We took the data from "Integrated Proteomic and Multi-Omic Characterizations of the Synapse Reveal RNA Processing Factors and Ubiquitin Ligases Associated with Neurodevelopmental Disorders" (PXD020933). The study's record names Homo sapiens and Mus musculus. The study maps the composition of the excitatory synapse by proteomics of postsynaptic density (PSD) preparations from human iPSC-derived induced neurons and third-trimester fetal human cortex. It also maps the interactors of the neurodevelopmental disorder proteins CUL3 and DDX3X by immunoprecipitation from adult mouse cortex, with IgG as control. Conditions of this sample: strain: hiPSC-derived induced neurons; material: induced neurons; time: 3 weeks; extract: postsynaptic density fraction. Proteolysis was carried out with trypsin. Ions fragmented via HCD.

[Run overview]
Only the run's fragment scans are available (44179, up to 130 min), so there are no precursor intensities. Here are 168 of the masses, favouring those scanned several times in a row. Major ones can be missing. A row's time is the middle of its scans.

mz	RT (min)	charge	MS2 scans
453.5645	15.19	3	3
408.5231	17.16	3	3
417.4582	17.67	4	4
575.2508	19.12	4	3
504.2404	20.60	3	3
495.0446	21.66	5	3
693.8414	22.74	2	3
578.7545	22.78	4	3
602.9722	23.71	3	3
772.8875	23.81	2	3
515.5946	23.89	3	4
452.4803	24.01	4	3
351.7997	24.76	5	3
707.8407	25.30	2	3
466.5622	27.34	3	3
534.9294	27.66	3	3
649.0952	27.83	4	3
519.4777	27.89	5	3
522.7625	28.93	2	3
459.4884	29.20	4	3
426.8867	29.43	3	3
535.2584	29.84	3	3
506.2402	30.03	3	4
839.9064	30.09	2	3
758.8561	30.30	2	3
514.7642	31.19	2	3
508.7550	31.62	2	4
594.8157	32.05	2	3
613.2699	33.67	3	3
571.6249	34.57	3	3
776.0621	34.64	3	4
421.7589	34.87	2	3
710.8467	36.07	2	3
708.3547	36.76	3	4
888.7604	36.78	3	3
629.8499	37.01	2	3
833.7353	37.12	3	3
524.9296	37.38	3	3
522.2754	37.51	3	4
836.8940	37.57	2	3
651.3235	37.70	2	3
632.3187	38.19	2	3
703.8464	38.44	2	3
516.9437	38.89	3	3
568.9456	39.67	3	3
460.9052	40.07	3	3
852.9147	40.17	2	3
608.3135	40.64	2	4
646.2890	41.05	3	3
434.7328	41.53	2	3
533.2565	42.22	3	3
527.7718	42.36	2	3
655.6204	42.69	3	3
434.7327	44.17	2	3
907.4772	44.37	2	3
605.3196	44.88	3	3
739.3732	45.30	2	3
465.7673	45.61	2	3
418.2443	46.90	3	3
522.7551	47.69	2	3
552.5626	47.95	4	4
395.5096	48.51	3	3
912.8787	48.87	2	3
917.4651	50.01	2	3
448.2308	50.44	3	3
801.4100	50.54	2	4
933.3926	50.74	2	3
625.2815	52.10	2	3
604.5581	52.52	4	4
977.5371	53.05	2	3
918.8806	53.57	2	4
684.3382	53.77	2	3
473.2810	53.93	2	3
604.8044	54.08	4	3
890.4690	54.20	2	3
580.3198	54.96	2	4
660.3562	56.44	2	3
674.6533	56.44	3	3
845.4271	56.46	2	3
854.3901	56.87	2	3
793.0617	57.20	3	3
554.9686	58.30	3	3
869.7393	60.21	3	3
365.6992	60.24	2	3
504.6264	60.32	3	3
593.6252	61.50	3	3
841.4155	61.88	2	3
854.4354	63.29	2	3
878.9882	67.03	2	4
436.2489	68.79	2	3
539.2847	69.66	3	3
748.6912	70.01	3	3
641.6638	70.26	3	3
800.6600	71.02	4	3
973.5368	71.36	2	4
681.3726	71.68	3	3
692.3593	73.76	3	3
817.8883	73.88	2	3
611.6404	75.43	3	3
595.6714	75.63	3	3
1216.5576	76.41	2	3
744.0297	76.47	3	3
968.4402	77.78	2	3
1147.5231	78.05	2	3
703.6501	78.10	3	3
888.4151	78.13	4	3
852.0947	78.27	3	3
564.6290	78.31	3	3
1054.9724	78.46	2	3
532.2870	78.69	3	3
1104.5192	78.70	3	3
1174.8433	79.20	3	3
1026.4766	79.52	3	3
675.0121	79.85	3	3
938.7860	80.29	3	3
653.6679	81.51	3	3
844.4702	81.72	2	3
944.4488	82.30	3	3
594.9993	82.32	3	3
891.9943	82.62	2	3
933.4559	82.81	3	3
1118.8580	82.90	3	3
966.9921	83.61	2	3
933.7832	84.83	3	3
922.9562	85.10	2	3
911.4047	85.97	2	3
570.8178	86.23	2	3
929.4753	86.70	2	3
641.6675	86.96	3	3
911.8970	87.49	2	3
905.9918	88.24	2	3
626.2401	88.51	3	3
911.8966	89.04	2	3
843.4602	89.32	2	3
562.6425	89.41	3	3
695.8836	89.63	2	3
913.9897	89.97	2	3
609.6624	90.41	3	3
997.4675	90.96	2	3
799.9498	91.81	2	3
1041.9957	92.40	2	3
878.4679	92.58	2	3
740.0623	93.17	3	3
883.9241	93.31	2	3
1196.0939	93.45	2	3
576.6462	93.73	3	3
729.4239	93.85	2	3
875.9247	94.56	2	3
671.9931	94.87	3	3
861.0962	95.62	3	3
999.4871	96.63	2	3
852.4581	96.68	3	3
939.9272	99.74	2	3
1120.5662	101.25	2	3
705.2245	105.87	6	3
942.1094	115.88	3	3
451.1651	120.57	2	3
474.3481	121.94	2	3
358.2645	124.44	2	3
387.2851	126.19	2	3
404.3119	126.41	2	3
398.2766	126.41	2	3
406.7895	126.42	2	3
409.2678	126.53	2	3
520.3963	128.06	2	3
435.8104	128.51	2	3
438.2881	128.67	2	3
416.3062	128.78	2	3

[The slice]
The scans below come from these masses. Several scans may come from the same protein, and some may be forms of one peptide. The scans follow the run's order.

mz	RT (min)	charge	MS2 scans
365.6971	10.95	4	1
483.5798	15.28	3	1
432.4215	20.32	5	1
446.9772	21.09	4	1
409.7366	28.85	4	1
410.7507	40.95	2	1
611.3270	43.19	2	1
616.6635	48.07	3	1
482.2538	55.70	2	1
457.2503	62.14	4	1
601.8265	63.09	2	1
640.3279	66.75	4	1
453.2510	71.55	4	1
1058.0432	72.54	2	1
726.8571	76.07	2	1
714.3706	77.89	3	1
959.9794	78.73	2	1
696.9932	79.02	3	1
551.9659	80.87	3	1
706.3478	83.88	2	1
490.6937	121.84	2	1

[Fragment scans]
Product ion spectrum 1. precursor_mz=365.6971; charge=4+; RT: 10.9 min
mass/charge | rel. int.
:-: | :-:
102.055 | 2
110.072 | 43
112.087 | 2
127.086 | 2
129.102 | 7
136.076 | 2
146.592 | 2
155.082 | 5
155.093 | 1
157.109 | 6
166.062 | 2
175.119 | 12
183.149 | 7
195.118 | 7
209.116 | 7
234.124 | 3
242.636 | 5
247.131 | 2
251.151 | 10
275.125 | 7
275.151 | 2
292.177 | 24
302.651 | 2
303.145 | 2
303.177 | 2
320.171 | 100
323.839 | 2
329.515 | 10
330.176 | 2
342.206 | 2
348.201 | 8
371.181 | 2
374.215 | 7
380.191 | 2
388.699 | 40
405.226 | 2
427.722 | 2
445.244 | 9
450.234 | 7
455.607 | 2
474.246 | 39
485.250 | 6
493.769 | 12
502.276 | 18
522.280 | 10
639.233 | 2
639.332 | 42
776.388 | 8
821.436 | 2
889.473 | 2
Putative peptide: RYPGPLHHQAQR
Certainty: secure, 99%
Other contenders: none found
Source protein: ELAV-like protein 4 (ELAVL4, P26378)
Labelled peaks: 175.119 = y1 | 303.177 = y2 | 374.215 = y3 | 502.276 = y4 | 639.332 = y5 | 776.388 = y6 | 388.699 = y6^2 | 889.473 = y7 | 445.244 = y7^2 | 493.769 = y8^2 | 329.515 = y8^3 | 522.280 = y9^2 | 320.171 = b2 | 209.116 = b3^2 | 474.246 = b4 | 821.436 = b7 | 157.109 = y1-H2O | 485.250 = y4-NH3 | 380.191 = y6-NH3^2 | 303.145 = b2-NH3 | 292.177 = a2 | 127.086 = PG-CO internal | 155.082 = PG internal | 247.131 = HH-CO internal | 251.151 = LH internal | 275.125 = HH internal | 348.201 = PLH internal | 405.226 = GPLH internal | 110.072 = immonium H | 112.087 = immonium R-NH3 | 136.076 = immonium Y

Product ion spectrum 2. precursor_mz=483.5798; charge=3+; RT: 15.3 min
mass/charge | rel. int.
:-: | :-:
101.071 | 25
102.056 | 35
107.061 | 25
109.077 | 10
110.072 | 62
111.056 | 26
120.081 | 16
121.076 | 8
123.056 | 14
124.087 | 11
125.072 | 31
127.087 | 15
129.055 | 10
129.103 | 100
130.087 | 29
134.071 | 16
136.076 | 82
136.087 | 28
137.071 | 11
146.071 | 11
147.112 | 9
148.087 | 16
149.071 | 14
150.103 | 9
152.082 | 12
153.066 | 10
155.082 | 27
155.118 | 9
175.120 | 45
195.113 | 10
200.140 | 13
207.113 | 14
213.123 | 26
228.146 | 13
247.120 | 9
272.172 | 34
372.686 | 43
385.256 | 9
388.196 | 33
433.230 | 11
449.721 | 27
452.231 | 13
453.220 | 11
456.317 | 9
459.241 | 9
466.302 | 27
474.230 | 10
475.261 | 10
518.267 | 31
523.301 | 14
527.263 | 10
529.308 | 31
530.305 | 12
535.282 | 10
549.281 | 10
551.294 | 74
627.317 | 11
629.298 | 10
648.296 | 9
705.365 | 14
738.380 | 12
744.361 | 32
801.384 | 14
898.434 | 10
Putative peptide: RAPPEPGPESGQAR
Certainty: probable, 90%
Other contenders: none found
Source protein: C2 calcium-dependent domain-containing protein 4C (C2CD4C, Q8TF44)
Labelled peaks: 175.120 = y1 | 518.267 = y5 | 744.361 = y7 | 372.686 = y7^2 | 801.384 = y8 | 898.434 = y9 | 449.721 = y9^2 | 228.146 = b2 | 551.294 = b5 | 705.365 = b7 | 629.298 = y6-H2O | 523.301 = a5 | 101.071 = immonium Q | 102.056 = immonium E

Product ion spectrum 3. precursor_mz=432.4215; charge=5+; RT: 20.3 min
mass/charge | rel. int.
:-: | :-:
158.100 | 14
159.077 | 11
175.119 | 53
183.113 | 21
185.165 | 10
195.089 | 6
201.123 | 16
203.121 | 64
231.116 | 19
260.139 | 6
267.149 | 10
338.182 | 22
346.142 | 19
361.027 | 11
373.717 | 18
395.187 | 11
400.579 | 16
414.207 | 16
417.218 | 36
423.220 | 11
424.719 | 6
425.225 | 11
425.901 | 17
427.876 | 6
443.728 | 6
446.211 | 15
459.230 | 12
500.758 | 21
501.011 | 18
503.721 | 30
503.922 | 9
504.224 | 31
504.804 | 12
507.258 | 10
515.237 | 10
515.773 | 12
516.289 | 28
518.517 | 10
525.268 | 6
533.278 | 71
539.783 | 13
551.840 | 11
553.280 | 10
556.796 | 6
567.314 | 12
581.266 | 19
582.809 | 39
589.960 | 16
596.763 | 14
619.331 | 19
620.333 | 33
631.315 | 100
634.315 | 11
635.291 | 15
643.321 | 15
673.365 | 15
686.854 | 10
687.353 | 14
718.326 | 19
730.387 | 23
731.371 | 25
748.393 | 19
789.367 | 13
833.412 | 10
Putative peptide: SASKQFHNEVLKAHNEYR
Certainty: secure, 99%
Other contenders: none found
Source protein: Golgi-associated plant pathogenesis-related protein 1 (GLIPR2, Q9H4G4)
Labelled peaks: 175.119 = y1 | 338.182 = y2 | 581.266 = y4 | 718.326 = y5 | 789.367 = y6 | 395.187 = y6^2 | 459.230 = y7^2 | 515.773 = y8^2 | 686.854 = y11^2 | 503.922 = y12^3 | 159.077 = b2 | 515.237 = b9^2 | 507.258 = y8-NH3^2 | 556.796 = y9-NH3^2 | 631.315 = b6-H2O | 687.353 = y11^2 M+1

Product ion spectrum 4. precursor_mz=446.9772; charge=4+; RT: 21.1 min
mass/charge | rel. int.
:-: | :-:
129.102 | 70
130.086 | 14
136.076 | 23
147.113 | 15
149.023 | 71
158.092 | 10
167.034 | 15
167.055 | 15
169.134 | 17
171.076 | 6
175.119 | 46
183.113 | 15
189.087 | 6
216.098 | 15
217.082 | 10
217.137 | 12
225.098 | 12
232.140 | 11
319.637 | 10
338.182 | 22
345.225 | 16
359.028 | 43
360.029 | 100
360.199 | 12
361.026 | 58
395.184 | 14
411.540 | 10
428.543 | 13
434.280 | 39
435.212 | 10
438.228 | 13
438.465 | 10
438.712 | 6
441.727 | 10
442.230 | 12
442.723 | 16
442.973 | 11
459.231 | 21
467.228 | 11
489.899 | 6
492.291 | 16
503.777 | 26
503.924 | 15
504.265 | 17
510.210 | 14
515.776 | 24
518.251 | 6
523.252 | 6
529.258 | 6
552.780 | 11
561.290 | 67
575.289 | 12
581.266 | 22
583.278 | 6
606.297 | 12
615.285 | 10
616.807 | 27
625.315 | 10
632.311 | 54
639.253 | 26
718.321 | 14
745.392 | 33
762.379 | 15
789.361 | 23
Against scan 3, this peptide measures about 373.19 Da lighter. The peaks in common include scan 3's y2, y4, y5, y6, y6^2, y7^2, y8^2 and y12^3.
Putative peptide: QFHNEVLKAHNEYR
Certainty: secure, 99%
Other contenders: none found
Source protein: Golgi-associated plant pathogenesis-related protein 1 (GLIPR2, Q9H4G4)
Labelled peaks: 175.119 = y1 | 338.182 = y2 | 467.228 = y3 | 581.266 = y4 | 718.321 = y5 | 789.361 = y6 | 395.184 = y6^2 | 459.231 = y7^2 | 515.776 = y8^2 | 503.924 = y12^3 | 158.092 = y1-NH3 | 510.210 = b4-NH3 | 639.253 = b5-NH3 | 319.637 = b5-H2O^2 | 442.723 = precursor-NH3^4 | 136.076 = immonium Y | 442.973 = precursor-NH3^4 M+1

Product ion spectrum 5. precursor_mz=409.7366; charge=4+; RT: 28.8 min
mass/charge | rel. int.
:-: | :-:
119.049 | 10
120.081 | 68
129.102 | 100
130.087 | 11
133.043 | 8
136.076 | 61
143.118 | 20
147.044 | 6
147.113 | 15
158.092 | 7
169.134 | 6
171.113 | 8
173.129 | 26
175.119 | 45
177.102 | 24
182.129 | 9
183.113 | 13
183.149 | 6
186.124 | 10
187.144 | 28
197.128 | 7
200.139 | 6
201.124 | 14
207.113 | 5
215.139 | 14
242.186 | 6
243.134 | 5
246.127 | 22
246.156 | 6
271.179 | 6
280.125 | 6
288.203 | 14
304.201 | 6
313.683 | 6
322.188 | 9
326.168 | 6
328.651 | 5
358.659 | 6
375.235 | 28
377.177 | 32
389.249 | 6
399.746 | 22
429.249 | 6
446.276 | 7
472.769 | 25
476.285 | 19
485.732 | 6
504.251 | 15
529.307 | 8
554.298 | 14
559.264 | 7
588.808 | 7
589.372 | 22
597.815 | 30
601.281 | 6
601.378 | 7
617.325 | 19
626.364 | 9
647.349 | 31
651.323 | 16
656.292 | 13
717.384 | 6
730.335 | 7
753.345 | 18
Putative peptide: TIKVSYARPSSASIR
Certainty: secure, 99%
Other contenders: none found
Source protein: ELAV-like protein 4 (ELAVL4, P26378) (or a close relative)
Labelled peaks: 175.119 = y1 | 288.203 = y2 | 375.235 = y3 | 446.276 = y4 | 717.384 = y7 | 472.769 = y9^2 | 554.298 = y10^2 | 597.815 = y11^2 | 647.349 = y12^2 | 215.139 = b2 | 158.092 = y1-NH3 | 271.179 = y2-NH3 | 429.249 = y4-NH3 | 588.808 = y11-H2O^2 | 197.128 = b2-H2O | 187.144 = a2 | 136.076 = immonium Y

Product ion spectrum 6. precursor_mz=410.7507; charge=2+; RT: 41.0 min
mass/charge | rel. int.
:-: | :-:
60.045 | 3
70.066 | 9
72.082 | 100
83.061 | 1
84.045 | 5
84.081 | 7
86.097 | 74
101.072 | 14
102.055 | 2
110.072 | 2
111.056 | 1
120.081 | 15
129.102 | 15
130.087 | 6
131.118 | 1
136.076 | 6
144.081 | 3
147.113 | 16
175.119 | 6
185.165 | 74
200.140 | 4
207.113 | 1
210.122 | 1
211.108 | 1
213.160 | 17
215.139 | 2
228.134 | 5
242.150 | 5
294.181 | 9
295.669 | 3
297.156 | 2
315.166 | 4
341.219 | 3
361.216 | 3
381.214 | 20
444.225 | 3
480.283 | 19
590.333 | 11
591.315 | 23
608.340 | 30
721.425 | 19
Putative peptide: VLQVSFK
Certainty: secure, 99%
Other contenders: none found
Source protein: ELAV-like protein 4 (ELAVL4, P26378) (or a close relative)
Labelled peaks: 147.113 = y1 | 294.181 = y2 | 381.214 = y3 | 480.283 = y4 | 608.340 = y5 | 721.425 = y6 | 361.216 = y6^2 | 213.160 = b2 | 341.219 = b3 | 129.102 = y1-H2O | 130.087 = y1-NH3 | 590.333 = y5-H2O | 591.315 = y5-NH3 | 295.669 = y5-H2O^2 | 185.165 = a2 | 200.140 = QV-CO internal | 228.134 = QV internal | 242.150 = LQ internal | 297.156 = QVS-H2O internal | 315.166 = QVS internal | 60.045 = immonium S | 72.082 = immonium V | 84.045 = immonium Q-NH3 | 84.081 = immonium K-NH3 | 86.097 = immonium L/I | 101.072 = immonium Q | 120.081 = immonium F

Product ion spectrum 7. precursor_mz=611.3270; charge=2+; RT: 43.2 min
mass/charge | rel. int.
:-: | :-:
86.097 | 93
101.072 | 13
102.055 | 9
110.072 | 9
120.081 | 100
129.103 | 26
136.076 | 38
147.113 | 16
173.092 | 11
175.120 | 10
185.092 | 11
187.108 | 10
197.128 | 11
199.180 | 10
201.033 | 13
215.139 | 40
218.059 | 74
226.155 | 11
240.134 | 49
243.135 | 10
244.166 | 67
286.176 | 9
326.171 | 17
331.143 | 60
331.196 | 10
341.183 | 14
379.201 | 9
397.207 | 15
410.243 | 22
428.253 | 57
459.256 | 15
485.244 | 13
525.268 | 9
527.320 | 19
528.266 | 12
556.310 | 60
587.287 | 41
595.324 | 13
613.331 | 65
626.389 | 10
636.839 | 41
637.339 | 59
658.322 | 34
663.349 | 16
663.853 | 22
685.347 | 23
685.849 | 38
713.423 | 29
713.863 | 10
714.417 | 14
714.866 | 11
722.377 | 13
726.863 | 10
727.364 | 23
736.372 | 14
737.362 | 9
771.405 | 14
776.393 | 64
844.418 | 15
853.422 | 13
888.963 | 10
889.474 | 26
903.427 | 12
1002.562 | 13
Putative peptide: unknown

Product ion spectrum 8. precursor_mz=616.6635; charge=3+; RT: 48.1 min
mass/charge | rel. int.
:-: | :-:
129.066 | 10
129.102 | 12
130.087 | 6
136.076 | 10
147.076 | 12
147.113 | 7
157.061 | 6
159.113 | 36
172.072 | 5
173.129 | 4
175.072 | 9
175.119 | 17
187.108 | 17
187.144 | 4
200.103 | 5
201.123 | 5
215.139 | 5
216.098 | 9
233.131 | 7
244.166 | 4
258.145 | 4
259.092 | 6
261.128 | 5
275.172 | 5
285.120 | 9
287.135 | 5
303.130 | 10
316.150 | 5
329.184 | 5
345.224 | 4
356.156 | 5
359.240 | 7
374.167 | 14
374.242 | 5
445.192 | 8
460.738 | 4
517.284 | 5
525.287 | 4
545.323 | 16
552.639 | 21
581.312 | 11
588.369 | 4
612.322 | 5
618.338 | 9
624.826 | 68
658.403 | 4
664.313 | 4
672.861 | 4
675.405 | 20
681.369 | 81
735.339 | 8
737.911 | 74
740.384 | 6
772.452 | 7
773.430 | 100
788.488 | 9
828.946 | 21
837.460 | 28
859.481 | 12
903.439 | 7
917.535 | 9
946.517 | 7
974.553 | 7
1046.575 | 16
Putative peptide: SSQALLSQLYQSPNRR
Certainty: secure, 99%
Other contenders: none found
Source protein: ELAV-like protein 4 (ELAVL4, P26378)
Labelled peaks: 175.119 = y1 | 460.738 = y7^2 | 517.284 = y8^2 | 581.312 = y9^2 | 624.826 = y10^2 | 681.369 = y11^2 | 737.911 = y12^2 | 773.430 = y13^2 | 837.460 = y14^2 | 175.072 = b2 | 303.130 = b3 | 374.167 = b4 | 525.287 = y4-NH3 | 612.322 = y5-NH3 | 740.384 = y6-NH3 | 903.439 = y7-NH3 | 672.861 = y11-NH3^2 | 828.946 = y14-NH3^2 | 157.061 = b2-H2O | 285.120 = b3-H2O | 356.156 = b4-H2O | 147.076 = a2 | 173.129 = LS-CO internal | 200.103 = QA internal | 201.123 = LS internal | 216.098 = SQ internal | 287.135 = SQA internal | 329.184 = LSQ internal | 136.076 = immonium Y
Likely interfering peptide: GNNSSNIWALR, charge 2, m/z 616.31; its peaks: 172.072 = b2 | 359.240 = y3 | 545.323 = y4 | 658.403 = y5 | 772.452 = y6 | 859.481 = y7 | 946.517 = y8

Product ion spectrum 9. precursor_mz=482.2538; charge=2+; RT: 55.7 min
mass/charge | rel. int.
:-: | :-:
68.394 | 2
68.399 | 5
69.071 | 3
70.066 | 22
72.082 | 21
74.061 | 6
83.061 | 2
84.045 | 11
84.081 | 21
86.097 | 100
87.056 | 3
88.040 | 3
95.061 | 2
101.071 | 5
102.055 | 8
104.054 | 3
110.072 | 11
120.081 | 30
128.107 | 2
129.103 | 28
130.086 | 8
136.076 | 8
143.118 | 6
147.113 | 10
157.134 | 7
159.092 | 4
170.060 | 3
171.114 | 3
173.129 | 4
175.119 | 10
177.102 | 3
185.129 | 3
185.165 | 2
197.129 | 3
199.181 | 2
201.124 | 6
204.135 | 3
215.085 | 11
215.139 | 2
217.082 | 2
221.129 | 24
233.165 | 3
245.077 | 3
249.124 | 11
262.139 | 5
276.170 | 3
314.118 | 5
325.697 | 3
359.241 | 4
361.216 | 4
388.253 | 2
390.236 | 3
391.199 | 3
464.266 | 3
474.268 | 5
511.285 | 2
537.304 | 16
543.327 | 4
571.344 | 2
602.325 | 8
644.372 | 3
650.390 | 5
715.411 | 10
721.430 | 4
Putative peptide: C[+39.9949]VAIFKDK
Certainty: favoured, 75%
Other contenders: none found
Source protein: mRNA export factor RAE1 (RAE1, P78406), if the peptide is right
Labelled peaks: 147.113 = y1 | 262.139 = y2 | 390.236 = y3 | 537.304 = y4 | 650.390 = y5 | 325.697 = y5^2 | 721.430 = y6 | 361.216 = y6^2 | 314.118 = b3 | 129.103 = y1-H2O | 130.086 = y1-NH3 | 215.085 = a2 | 143.118 = VA-CO internal | 157.134 = AI-CO internal | 171.114 = VA internal | 185.129 = AI internal | 276.170 = FK internal | 391.199 = FKD internal | 72.082 = immonium V | 84.081 = immonium K-NH3 | 86.097 = immonium L/I | 88.040 = immonium D | 120.081 = immonium F

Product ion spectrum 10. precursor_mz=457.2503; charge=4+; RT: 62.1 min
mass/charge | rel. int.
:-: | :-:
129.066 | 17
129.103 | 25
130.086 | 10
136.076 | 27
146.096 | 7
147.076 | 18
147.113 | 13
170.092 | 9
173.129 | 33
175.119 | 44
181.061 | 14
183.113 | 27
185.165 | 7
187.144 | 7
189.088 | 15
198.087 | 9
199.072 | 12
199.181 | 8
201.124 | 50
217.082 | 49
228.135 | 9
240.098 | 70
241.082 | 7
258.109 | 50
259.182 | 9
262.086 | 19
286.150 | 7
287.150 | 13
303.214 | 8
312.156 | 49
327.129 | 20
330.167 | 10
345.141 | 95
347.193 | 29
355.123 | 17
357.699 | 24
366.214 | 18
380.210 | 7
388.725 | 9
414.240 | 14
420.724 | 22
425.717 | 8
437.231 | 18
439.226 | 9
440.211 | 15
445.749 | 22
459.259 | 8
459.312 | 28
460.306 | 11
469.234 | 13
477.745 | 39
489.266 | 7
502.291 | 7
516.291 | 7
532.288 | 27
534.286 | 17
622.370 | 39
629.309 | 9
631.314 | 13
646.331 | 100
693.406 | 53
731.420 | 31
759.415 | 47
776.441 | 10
Putative peptide: FRLDNLLNM[+15.9949]AYGVKR
Certainty: secure, 99%
Other contenders: none found
Source protein: ELAV-like protein 4 (ELAVL4, P26378) (or a close relative)
Labelled peaks: 175.119 = y1 | 303.214 = y2 | 622.370 = y5 | 693.406 = y6 | 420.724 = y7^2 | 477.745 = y8^2 | 534.286 = y9^2 | 532.288 = b4 | 646.331 = b5 | 759.415 = b6 | 380.210 = b6^2 | 776.441 = y7-CH4SO | 388.725 = y7-CH4SO^2 | 445.749 = y8-CH4SO^2 | 469.234 = y8-NH3^2 | 502.291 = y9-CH4SO^2 | 287.150 = b2-NH3 | 629.309 = b5-NH3 | 731.420 = a6 | 136.076 = immonium Y

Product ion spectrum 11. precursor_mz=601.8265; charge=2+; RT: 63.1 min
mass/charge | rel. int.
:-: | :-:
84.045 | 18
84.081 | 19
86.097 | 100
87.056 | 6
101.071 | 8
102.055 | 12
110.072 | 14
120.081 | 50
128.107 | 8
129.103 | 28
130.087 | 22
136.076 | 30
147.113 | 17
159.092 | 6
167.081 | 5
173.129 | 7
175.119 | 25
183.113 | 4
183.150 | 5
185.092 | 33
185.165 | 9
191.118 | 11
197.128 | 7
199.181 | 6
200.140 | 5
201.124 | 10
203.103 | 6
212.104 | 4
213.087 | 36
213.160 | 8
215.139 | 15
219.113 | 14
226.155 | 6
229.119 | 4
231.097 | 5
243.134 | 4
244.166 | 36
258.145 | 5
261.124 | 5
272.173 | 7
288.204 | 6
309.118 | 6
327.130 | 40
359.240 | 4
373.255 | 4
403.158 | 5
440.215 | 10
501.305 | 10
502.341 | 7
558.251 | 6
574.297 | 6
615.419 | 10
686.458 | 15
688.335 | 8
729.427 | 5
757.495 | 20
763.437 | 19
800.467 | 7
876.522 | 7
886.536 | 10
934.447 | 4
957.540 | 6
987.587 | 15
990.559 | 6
Putative peptide: [+26.0157]-DANLYVSGLPK
Certainty: probable, 85%
Other contenders: none found
Source protein: ELAV-like protein 4 (ELAVL4, P26378) (or a close relative)
Labelled peaks: 147.113 = y1 | 244.166 = y2 | 501.305 = y5 | 763.437 = y7 | 876.522 = y8 | 990.559 = y9 | 213.087 = b2 | 327.130 = b3 | 440.215 = b4 | 129.103 = y1-H2O | 130.087 = y1-NH3 | 226.155 = y2-H2O | 309.118 = b3-H2O | 185.092 = a2 | 258.145 = SGL internal | 84.081 = immonium K-NH3 | 86.097 = immonium L/I | 87.056 = immonium N | 136.076 = immonium Y

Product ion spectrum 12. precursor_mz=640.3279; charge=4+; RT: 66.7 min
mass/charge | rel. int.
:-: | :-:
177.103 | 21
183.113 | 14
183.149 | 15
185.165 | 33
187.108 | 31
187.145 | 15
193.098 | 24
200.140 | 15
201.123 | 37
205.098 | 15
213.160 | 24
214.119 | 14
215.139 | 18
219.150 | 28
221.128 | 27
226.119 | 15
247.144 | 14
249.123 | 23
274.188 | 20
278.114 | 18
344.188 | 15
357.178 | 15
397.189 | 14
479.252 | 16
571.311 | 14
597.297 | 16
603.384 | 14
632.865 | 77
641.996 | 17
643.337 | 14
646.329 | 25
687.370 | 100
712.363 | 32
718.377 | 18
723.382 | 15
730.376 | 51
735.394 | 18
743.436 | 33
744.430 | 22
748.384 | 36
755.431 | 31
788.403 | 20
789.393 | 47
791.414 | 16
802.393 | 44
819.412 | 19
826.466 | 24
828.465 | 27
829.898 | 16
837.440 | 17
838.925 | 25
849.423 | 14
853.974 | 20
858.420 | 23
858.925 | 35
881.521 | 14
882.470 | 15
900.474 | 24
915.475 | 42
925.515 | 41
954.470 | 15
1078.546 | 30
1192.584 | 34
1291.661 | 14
Putative peptide: DKITGQSLGYGFVNYIDPKDAEK
Certainty: secure, 99%
Other contenders: none found
Source protein: ELAV-like protein 4 (ELAVL4, P26378) (or a close relative)
Labelled peaks: 687.370 = y6 | 344.188 = y6^2 | 802.393 = y7 | 915.475 = y8 | 1078.546 = y9 | 1192.584 = y10 | 1291.661 = y11 | 646.329 = y11^2 | 748.384 = y13^2 | 829.898 = y14^2 | 858.420 = y15^2 | 643.337 = b6 | 730.376 = b7 | 900.474 = b9 | 849.423 = y15-H2O^2 | 226.119 = b2-H2O | 712.363 = b7-H2O | 357.178 = b7-NH3^2 | 882.470 = b9-H2O | 278.114 = GYG internal | 858.925 = y15^2 M+1

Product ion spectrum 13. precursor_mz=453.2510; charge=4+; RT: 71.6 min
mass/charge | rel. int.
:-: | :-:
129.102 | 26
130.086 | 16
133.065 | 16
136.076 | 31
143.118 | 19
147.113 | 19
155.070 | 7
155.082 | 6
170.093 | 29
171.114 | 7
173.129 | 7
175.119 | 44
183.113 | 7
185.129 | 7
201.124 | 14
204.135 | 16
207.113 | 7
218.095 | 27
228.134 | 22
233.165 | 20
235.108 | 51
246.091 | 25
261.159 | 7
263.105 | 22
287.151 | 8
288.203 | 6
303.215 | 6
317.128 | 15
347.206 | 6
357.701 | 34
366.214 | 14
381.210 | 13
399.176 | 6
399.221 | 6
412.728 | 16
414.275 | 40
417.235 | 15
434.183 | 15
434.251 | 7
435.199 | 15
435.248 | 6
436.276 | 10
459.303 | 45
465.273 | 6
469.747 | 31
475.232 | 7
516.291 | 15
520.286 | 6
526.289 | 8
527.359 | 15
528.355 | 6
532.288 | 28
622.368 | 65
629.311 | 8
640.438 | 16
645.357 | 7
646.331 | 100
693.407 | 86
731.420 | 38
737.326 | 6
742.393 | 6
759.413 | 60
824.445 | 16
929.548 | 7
Against scan 10, the neutral mass is about 16.00 Da lighter. Recurring here: that scan's b4, b5, b6, y1, y2, y5 and y6. Shifted by that mass, divided by the ion's charge: scan 10's y7^2 to 412.728, y8^2 to 469.747, y9^2 to 526.289.
Putative peptide: FRLDNLLNMAYGVKR
Certainty: secure, 99%
Other contenders: none found
Source protein: ELAV-like protein 4 (ELAVL4, P26378) (or a close relative)
Labelled peaks: 175.119 = y1 | 303.215 = y2 | 459.303 = y4 | 622.368 = y5 | 693.407 = y6 | 347.206 = y6^2 | 824.445 = y7 | 412.728 = y7^2 | 469.747 = y8^2 | 526.289 = y9^2 | 532.288 = b4 | 646.331 = b5 | 759.413 = b6 | 287.151 = b2-NH3 | 629.311 = b5-NH3 | 742.393 = b6-NH3 | 731.420 = a6 | 207.113 = AY-CO internal | 218.095 = NM-CO internal | 228.134 = NL internal | 235.108 = AY internal | 246.091 = NM internal | 317.128 = NMA internal | 136.076 = immonium Y

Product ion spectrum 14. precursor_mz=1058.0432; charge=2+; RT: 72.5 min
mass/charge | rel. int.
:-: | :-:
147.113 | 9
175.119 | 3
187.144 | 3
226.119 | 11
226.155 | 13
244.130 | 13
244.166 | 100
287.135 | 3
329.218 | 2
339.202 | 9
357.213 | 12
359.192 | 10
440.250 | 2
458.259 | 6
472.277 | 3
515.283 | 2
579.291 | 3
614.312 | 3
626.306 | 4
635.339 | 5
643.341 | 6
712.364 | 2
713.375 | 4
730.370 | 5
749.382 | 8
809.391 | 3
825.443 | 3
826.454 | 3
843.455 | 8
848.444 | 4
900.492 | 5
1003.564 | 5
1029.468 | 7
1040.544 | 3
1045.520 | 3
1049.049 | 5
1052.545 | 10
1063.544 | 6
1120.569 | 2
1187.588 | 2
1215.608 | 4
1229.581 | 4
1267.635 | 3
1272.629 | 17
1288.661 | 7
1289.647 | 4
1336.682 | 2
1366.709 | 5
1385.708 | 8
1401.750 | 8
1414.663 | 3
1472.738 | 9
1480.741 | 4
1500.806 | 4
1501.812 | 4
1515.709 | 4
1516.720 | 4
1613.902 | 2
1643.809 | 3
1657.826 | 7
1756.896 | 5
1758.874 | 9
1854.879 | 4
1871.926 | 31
Against scan 12, this peptide measures about 443.21 Da lighter. The peaks in common include scan 12's b6 and b7. Moved by the same mass: that scan's y6 to 244.166 (y2 here), y8 to 472.277 (y4 here), y9 to 635.339 (y5 here), y10 to 749.382 (y6 here), y11 to 848.444 (y7 here).
Putative peptide: DKITGQSLGYGFVNYIDPK
Certainty: secure, 99%
Other contenders: none found
Source protein: ELAV-like protein 4 (ELAVL4, P26378) (or a close relative)
Labelled peaks: 147.113 = y1 | 244.166 = y2 | 359.192 = y3 | 472.277 = y4 | 635.339 = y5 | 749.382 = y6 | 848.444 = y7 | 1052.545 = y9 | 1215.608 = y10 | 1272.629 = y11 | 1385.708 = y12 | 1472.738 = y13 | 1657.826 = y15 | 1758.874 = y16 | 244.130 = b2 | 357.213 = b3 | 458.259 = b4 | 515.283 = b5 | 643.341 = b6 | 730.370 = b7 | 843.455 = b8 | 1063.544 = b10 | 1120.569 = b11 | 1267.635 = b12 | 1366.709 = b13 | 1480.741 = b14 | 1643.809 = b15 | 1756.896 = b16 | 1871.926 = b17 | 226.155 = y2-H2O | 226.119 = b2-H2O | 339.202 = b3-H2O | 440.250 = b4-H2O | 712.364 = b7-H2O | 825.443 = b8-H2O | 1045.520 = b10-H2O | 1854.879 = b17-NH3 | 329.218 = a3 | 1049.049 = precursor-H2O^2 | 287.135 = TGQ internal

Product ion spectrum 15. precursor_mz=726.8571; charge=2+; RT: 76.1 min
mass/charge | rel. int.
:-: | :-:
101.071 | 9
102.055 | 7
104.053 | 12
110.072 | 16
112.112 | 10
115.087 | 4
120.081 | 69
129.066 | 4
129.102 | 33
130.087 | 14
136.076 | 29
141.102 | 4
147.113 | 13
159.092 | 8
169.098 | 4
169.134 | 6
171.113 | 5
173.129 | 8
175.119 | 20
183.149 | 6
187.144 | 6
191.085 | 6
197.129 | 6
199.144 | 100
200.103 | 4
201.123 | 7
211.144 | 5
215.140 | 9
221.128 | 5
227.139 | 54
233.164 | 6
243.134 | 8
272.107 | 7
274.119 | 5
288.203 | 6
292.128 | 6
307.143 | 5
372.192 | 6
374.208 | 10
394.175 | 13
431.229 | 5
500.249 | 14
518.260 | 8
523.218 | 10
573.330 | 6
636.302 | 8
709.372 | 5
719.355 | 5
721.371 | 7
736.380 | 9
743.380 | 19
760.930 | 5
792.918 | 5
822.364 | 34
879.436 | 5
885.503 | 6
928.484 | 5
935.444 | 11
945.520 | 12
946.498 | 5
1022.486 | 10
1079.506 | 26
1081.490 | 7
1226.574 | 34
Putative peptide: [+26.0157]-SLFGSIGEIESC[+57.0215]K
Certainty: favoured, 80%
Other contenders: none found
Source protein: ELAV-like protein 4 (ELAVL4, P26378) (or a close relative), if the peptide is right
Labelled peaks: 147.113 = y1 | 307.143 = y2 | 394.175 = y3 | 523.218 = y4 | 636.302 = y5 | 822.364 = y7 | 935.444 = y8 | 1022.486 = y9 | 1079.506 = y10 | 1226.574 = y11 | 227.139 = b2 | 374.208 = b3 | 431.229 = b4 | 518.260 = b5 | 129.102 = y1-H2O | 130.087 = y1-NH3 | 500.249 = b5-H2O | 199.144 = a2 | 171.113 = IG internal | 173.129 = SI-CO internal | 201.123 = SI internal | 215.140 = EI-CO internal | 243.134 = EI internal | 274.119 = FGS-H2O internal | 292.128 = FGS internal | 102.055 = immonium E | 120.081 = immonium F

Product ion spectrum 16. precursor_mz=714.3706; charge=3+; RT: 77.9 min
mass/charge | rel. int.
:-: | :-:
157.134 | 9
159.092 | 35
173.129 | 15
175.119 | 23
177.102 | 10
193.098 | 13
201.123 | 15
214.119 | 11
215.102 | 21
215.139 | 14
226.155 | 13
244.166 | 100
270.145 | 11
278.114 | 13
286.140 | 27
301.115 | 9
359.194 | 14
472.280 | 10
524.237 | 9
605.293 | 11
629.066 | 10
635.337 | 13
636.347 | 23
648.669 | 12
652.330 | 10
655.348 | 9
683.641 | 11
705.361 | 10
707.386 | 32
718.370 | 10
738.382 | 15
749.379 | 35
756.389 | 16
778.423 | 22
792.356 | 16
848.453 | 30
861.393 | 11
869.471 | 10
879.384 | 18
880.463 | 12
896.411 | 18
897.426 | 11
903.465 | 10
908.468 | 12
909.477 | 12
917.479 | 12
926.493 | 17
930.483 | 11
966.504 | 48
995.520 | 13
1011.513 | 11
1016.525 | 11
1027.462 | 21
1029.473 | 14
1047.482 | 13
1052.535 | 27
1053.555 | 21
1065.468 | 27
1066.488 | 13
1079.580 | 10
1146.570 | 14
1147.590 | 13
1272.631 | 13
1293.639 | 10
Relative to scan 14, this peptide measures about 26.02 Da heavier. The peaks in common include scan 14's y2, y3, y4, y5, y6, y7, y9 and y11. Moved by the same mass: that scan's b2 to 270.145, b7 to 756.389, b8 to 869.471, b11 to 1146.570, b12 to 1293.639.
Putative peptide: [+26.0157]-DKITGQSLGYGFVNYIDPK
Certainty: favoured, 80%
Other contenders: none found
Source protein: ELAV-like protein 4 (ELAVL4, P26378) (or a close relative), if the peptide is right
Labelled peaks: 244.166 = y2 | 359.194 = y3 | 472.280 = y4 | 635.337 = y5 | 749.379 = y6 | 848.453 = y7 | 995.520 = y8 | 1052.535 = y9 | 1272.631 = y11 | 270.145 = b2 | 756.389 = b7 | 869.471 = b8 | 926.493 = b9 | 1146.570 = b11 | 1293.639 = b12 | 226.155 = y2-H2O | 652.330 = b6-NH3 | 738.382 = b7-H2O | 908.468 = b9-H2O | 909.477 = b9-NH3 | 278.114 = GYG internal

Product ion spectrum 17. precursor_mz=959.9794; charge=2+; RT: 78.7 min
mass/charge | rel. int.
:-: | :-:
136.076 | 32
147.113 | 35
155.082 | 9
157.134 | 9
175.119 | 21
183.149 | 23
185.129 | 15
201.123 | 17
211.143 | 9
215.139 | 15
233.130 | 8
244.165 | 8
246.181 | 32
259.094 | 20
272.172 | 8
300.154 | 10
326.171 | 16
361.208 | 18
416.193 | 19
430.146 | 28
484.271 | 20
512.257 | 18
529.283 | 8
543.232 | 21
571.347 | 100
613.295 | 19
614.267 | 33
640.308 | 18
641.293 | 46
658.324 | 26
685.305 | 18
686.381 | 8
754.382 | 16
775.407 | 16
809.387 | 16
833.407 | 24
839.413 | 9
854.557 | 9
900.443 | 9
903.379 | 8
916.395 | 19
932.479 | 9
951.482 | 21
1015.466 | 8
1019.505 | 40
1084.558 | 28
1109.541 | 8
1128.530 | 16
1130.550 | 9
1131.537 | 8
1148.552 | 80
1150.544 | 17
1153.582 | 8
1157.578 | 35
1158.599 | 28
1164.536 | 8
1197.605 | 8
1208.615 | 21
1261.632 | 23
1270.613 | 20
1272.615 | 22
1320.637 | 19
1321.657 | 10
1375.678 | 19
Putative peptide: LEGPFNIESVM[+15.9949]DPIDVK
Certainty: secure, 99%
Other contenders: none found
Source protein: Glypican-4 (GPC4, O75487) (or a close relative)
Labelled peaks: 147.113 = y1 | 246.181 = y2 | 361.208 = y3 | 571.347 = y5 | 686.381 = y6 | 833.407 = y7 | 932.479 = y8 | 1019.505 = y9 | 1148.552 = y10 | 1261.632 = y11 | 1375.678 = y12 | 300.154 = b3 | 658.324 = b6 | 900.443 = b8 | 1084.558 = y10-CH4SO | 1130.550 = y10-H2O | 1131.537 = y10-NH3 | 640.308 = b6-H2O | 641.293 = b6-NH3 | 754.382 = b7-NH3 | 215.139 = a2 | 155.082 = GP internal | 183.149 = PI-CO internal | 211.143 = PI internal | 326.171 = DPI internal | 416.193 = GPFN internal

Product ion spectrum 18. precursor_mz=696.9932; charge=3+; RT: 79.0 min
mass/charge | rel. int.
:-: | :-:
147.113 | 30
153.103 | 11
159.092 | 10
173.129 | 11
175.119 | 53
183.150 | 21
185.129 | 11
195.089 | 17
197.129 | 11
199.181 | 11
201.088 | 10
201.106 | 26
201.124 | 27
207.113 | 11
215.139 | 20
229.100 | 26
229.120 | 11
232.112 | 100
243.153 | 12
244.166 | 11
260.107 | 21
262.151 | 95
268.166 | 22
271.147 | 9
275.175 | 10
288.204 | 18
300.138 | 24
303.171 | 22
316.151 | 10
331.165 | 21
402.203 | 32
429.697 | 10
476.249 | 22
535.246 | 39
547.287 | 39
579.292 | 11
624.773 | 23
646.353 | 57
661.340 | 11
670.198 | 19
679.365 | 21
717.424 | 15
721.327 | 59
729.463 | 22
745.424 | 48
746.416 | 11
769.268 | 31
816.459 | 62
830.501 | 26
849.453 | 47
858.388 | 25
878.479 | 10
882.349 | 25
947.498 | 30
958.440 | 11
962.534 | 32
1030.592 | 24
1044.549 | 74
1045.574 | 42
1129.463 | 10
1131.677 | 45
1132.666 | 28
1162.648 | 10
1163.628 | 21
Putative peptide: C[+57.0215]YC[+57.0215]ADVIYPMAVVATAER
Certainty: secure, 99%
Other contenders: none found
Source protein: mRNA export factor RAE1 (RAE1, P78406)
Labelled peaks: 175.119 = y1 | 476.249 = y4 | 547.287 = y5 | 646.353 = y6 | 745.424 = y7 | 816.459 = y8 | 947.498 = y9 | 1044.549 = y10 | 670.198 = b5 | 769.268 = b6 | 882.349 = b7 | 300.138 = PMA internal
Likely interfering peptide: VESLLDELAFVR, charge 2, m/z 695.89; its peaks: 229.120 = b2 | 316.151 = b3 | 849.453 = y7 | 962.534 = y8 | 1162.648 = y10

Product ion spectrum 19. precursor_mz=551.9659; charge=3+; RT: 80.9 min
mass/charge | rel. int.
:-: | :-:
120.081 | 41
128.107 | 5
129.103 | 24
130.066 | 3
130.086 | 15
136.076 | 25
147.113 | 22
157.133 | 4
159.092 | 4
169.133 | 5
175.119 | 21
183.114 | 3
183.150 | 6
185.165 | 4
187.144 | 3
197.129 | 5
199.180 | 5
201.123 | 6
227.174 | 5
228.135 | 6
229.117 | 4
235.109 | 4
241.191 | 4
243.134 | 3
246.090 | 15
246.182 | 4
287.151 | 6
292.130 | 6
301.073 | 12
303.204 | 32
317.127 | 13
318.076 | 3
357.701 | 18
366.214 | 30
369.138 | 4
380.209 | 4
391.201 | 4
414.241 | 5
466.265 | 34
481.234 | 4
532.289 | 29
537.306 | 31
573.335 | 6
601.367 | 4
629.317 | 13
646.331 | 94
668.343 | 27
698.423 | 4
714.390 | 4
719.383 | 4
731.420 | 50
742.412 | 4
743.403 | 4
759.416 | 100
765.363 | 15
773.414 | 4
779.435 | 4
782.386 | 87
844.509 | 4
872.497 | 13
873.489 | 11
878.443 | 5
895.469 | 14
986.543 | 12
Compared with scan 13, the neutral mass is about 156.10 Da lighter. Recurring here: that scan's b4, b5 and b6. Shifted by that mass: that scan's y2 to 147.113 (y1 here), y4 to 303.204 (y3 here), y5 to 466.265 (y4 here), y6 to 537.306 (y5 here), y7 to 668.343 (y6 here).
Putative peptide: FRLDNLLNMAYGVK
Certainty: secure, 99%
Other contenders: none found
Source protein: ELAV-like protein 4 (ELAVL4, P26378) (or a close relative)
Labelled peaks: 147.113 = y1 | 246.182 = y2 | 303.204 = y3 | 466.265 = y4 | 537.306 = y5 | 668.343 = y6 | 782.386 = y7 | 895.469 = y8 | 532.289 = b4 | 646.331 = b5 | 759.416 = b6 | 380.209 = b6^2 | 872.497 = b7 | 986.543 = b8 | 129.103 = y1-H2O | 130.086 = y1-NH3 | 765.363 = y7-NH3 | 878.443 = y8-NH3 | 287.151 = b2-NH3 | 731.420 = a6 | 844.509 = a7 | 199.180 = LL-CO internal | 201.123 = LD-CO internal | 227.174 = LL internal | 228.135 = NL internal | 229.117 = LD internal | 235.109 = AY internal | 246.090 = NM internal | 292.130 = AYG internal | 317.127 = NMA internal | 120.081 = immonium F | 136.076 = immonium Y

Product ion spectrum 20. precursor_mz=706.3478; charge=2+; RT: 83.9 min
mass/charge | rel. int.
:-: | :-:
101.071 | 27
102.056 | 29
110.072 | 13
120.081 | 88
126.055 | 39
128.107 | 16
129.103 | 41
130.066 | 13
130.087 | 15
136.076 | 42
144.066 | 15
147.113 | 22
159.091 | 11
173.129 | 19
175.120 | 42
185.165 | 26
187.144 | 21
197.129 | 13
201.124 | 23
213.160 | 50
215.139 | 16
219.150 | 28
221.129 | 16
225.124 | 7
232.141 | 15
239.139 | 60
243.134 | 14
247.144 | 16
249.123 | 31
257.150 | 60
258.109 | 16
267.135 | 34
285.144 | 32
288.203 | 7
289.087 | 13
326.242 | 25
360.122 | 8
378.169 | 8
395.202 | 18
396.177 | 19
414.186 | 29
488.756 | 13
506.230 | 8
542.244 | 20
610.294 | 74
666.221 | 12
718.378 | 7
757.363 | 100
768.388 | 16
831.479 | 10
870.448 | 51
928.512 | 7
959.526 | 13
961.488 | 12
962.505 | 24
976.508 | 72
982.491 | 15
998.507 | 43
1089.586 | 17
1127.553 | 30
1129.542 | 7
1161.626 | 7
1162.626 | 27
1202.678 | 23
Putative peptide: [+42.0106]-ELEQLFSQYGR
Certainty: favoured, 75%
Other contenders: none found
Source protein: ELAV-like protein 4 (ELAVL4, P26378) (or a close relative), if the peptide is right
Labelled peaks: 175.120 = y1 | 232.141 = y2 | 395.202 = y3 | 610.294 = y5 | 757.363 = y6 | 870.448 = y7 | 998.507 = y8 | 1127.553 = y9 | 285.144 = b2 | 414.186 = b3 | 542.244 = b4 | 506.230 = y4-NH3 | 267.135 = b2-H2O | 396.177 = b3-H2O | 144.066 = a1 | 257.150 = a2 | 215.139 = LE-CO internal | 225.124 = LE-H2O internal | 243.134 = LE internal | 258.109 = EQ internal | 101.071 = immonium Q | 102.056 = immonium E | 120.081 = immonium F | 136.076 = immonium Y

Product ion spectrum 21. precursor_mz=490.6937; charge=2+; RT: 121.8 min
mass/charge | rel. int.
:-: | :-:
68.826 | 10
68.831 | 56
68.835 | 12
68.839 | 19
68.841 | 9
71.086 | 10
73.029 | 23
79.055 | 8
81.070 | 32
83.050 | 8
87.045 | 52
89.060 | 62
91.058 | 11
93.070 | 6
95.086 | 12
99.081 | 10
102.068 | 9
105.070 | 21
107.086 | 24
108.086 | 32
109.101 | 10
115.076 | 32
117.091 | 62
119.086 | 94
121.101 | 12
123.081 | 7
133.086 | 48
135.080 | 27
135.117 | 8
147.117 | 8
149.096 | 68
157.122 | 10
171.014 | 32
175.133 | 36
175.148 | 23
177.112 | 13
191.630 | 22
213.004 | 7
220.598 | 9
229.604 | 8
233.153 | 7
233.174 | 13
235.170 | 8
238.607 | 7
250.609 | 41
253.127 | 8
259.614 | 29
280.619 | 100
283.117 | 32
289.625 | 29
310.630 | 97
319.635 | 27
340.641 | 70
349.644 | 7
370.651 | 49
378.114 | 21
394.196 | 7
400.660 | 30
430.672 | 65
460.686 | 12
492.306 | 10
Putative peptide: no peptide assigned

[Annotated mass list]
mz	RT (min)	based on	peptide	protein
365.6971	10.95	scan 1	RYPGPLHHQAQR	ELAVL4
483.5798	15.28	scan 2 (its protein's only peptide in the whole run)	RAPPEPGPESGQAR	C2CD4C (rests on one peptide)
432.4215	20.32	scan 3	SASKQFHNEVLKAHNEYR	GLIPR2
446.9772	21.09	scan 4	QFHNEVLKAHNEYR	GLIPR2
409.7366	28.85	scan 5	TIKVSYARPSSASIR	ELAVL4 (or a close relative)
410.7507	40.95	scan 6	VLQVSFK	ELAVL4 (or a close relative)
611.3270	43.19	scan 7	no label	-
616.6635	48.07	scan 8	SSQALLSQLYQSPNRR	ELAVL4
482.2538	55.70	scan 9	C[+39.9949]VAIFKDK (uncertain)	RAE1, if the peptide is right
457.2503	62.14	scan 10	FRLDNLLNM[+15.9949]AYGVKR	ELAVL4 (or a close relative)
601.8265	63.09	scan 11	[+26.0157]-DANLYVSGLPK	ELAVL4 (or a close relative)
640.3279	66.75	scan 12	DKITGQSLGYGFVNYIDPKDAEK	ELAVL4 (or a close relative)
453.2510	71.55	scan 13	FRLDNLLNMAYGVKR	ELAVL4 (or a close relative)
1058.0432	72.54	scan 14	DKITGQSLGYGFVNYIDPK	ELAVL4 (or a close relative)
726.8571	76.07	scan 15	[+26.0157]-SLFGSIGEIESC[+57.0215]K (uncertain)	ELAVL4 (or a close relative), if the peptide is right
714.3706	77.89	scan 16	[+26.0157]-DKITGQSLGYGFVNYIDPK (uncertain)	ELAVL4 (or a close relative), if the peptide is right
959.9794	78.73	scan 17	LEGPFNIESVM[+15.9949]DPIDVK	GPC4 (or a close relative)
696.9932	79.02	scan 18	C[+57.0215]YC[+57.0215]ADVIYPMAVVATAER	RAE1
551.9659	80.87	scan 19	FRLDNLLNMAYGVK	ELAVL4 (or a close relative)
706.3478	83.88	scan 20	[+42.0106]-ELEQLFSQYGR (uncertain)	ELAVL4 (or a close relative), if the peptide is right
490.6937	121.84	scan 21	no label	-

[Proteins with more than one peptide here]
- Scans 1, 5, 6, 8, 10, 11, 12, 13, 14 and 19: 9 peptides of ELAV-like protein 4 (ELAVL4, P26378). These scans cover residues 85-107, 121-146, 222-263 and 372-378 of its 385 residues. 7 of the peptides could also come from a close relative. Scans 15, 16 and 20 may belong here too.
- Scans 3 and 4: 2 peptides of Golgi-associated plant pathogenesis-related protein 1 (GLIPR2, Q9H4G4). These scans cover residues 4-21 of its 154 residues.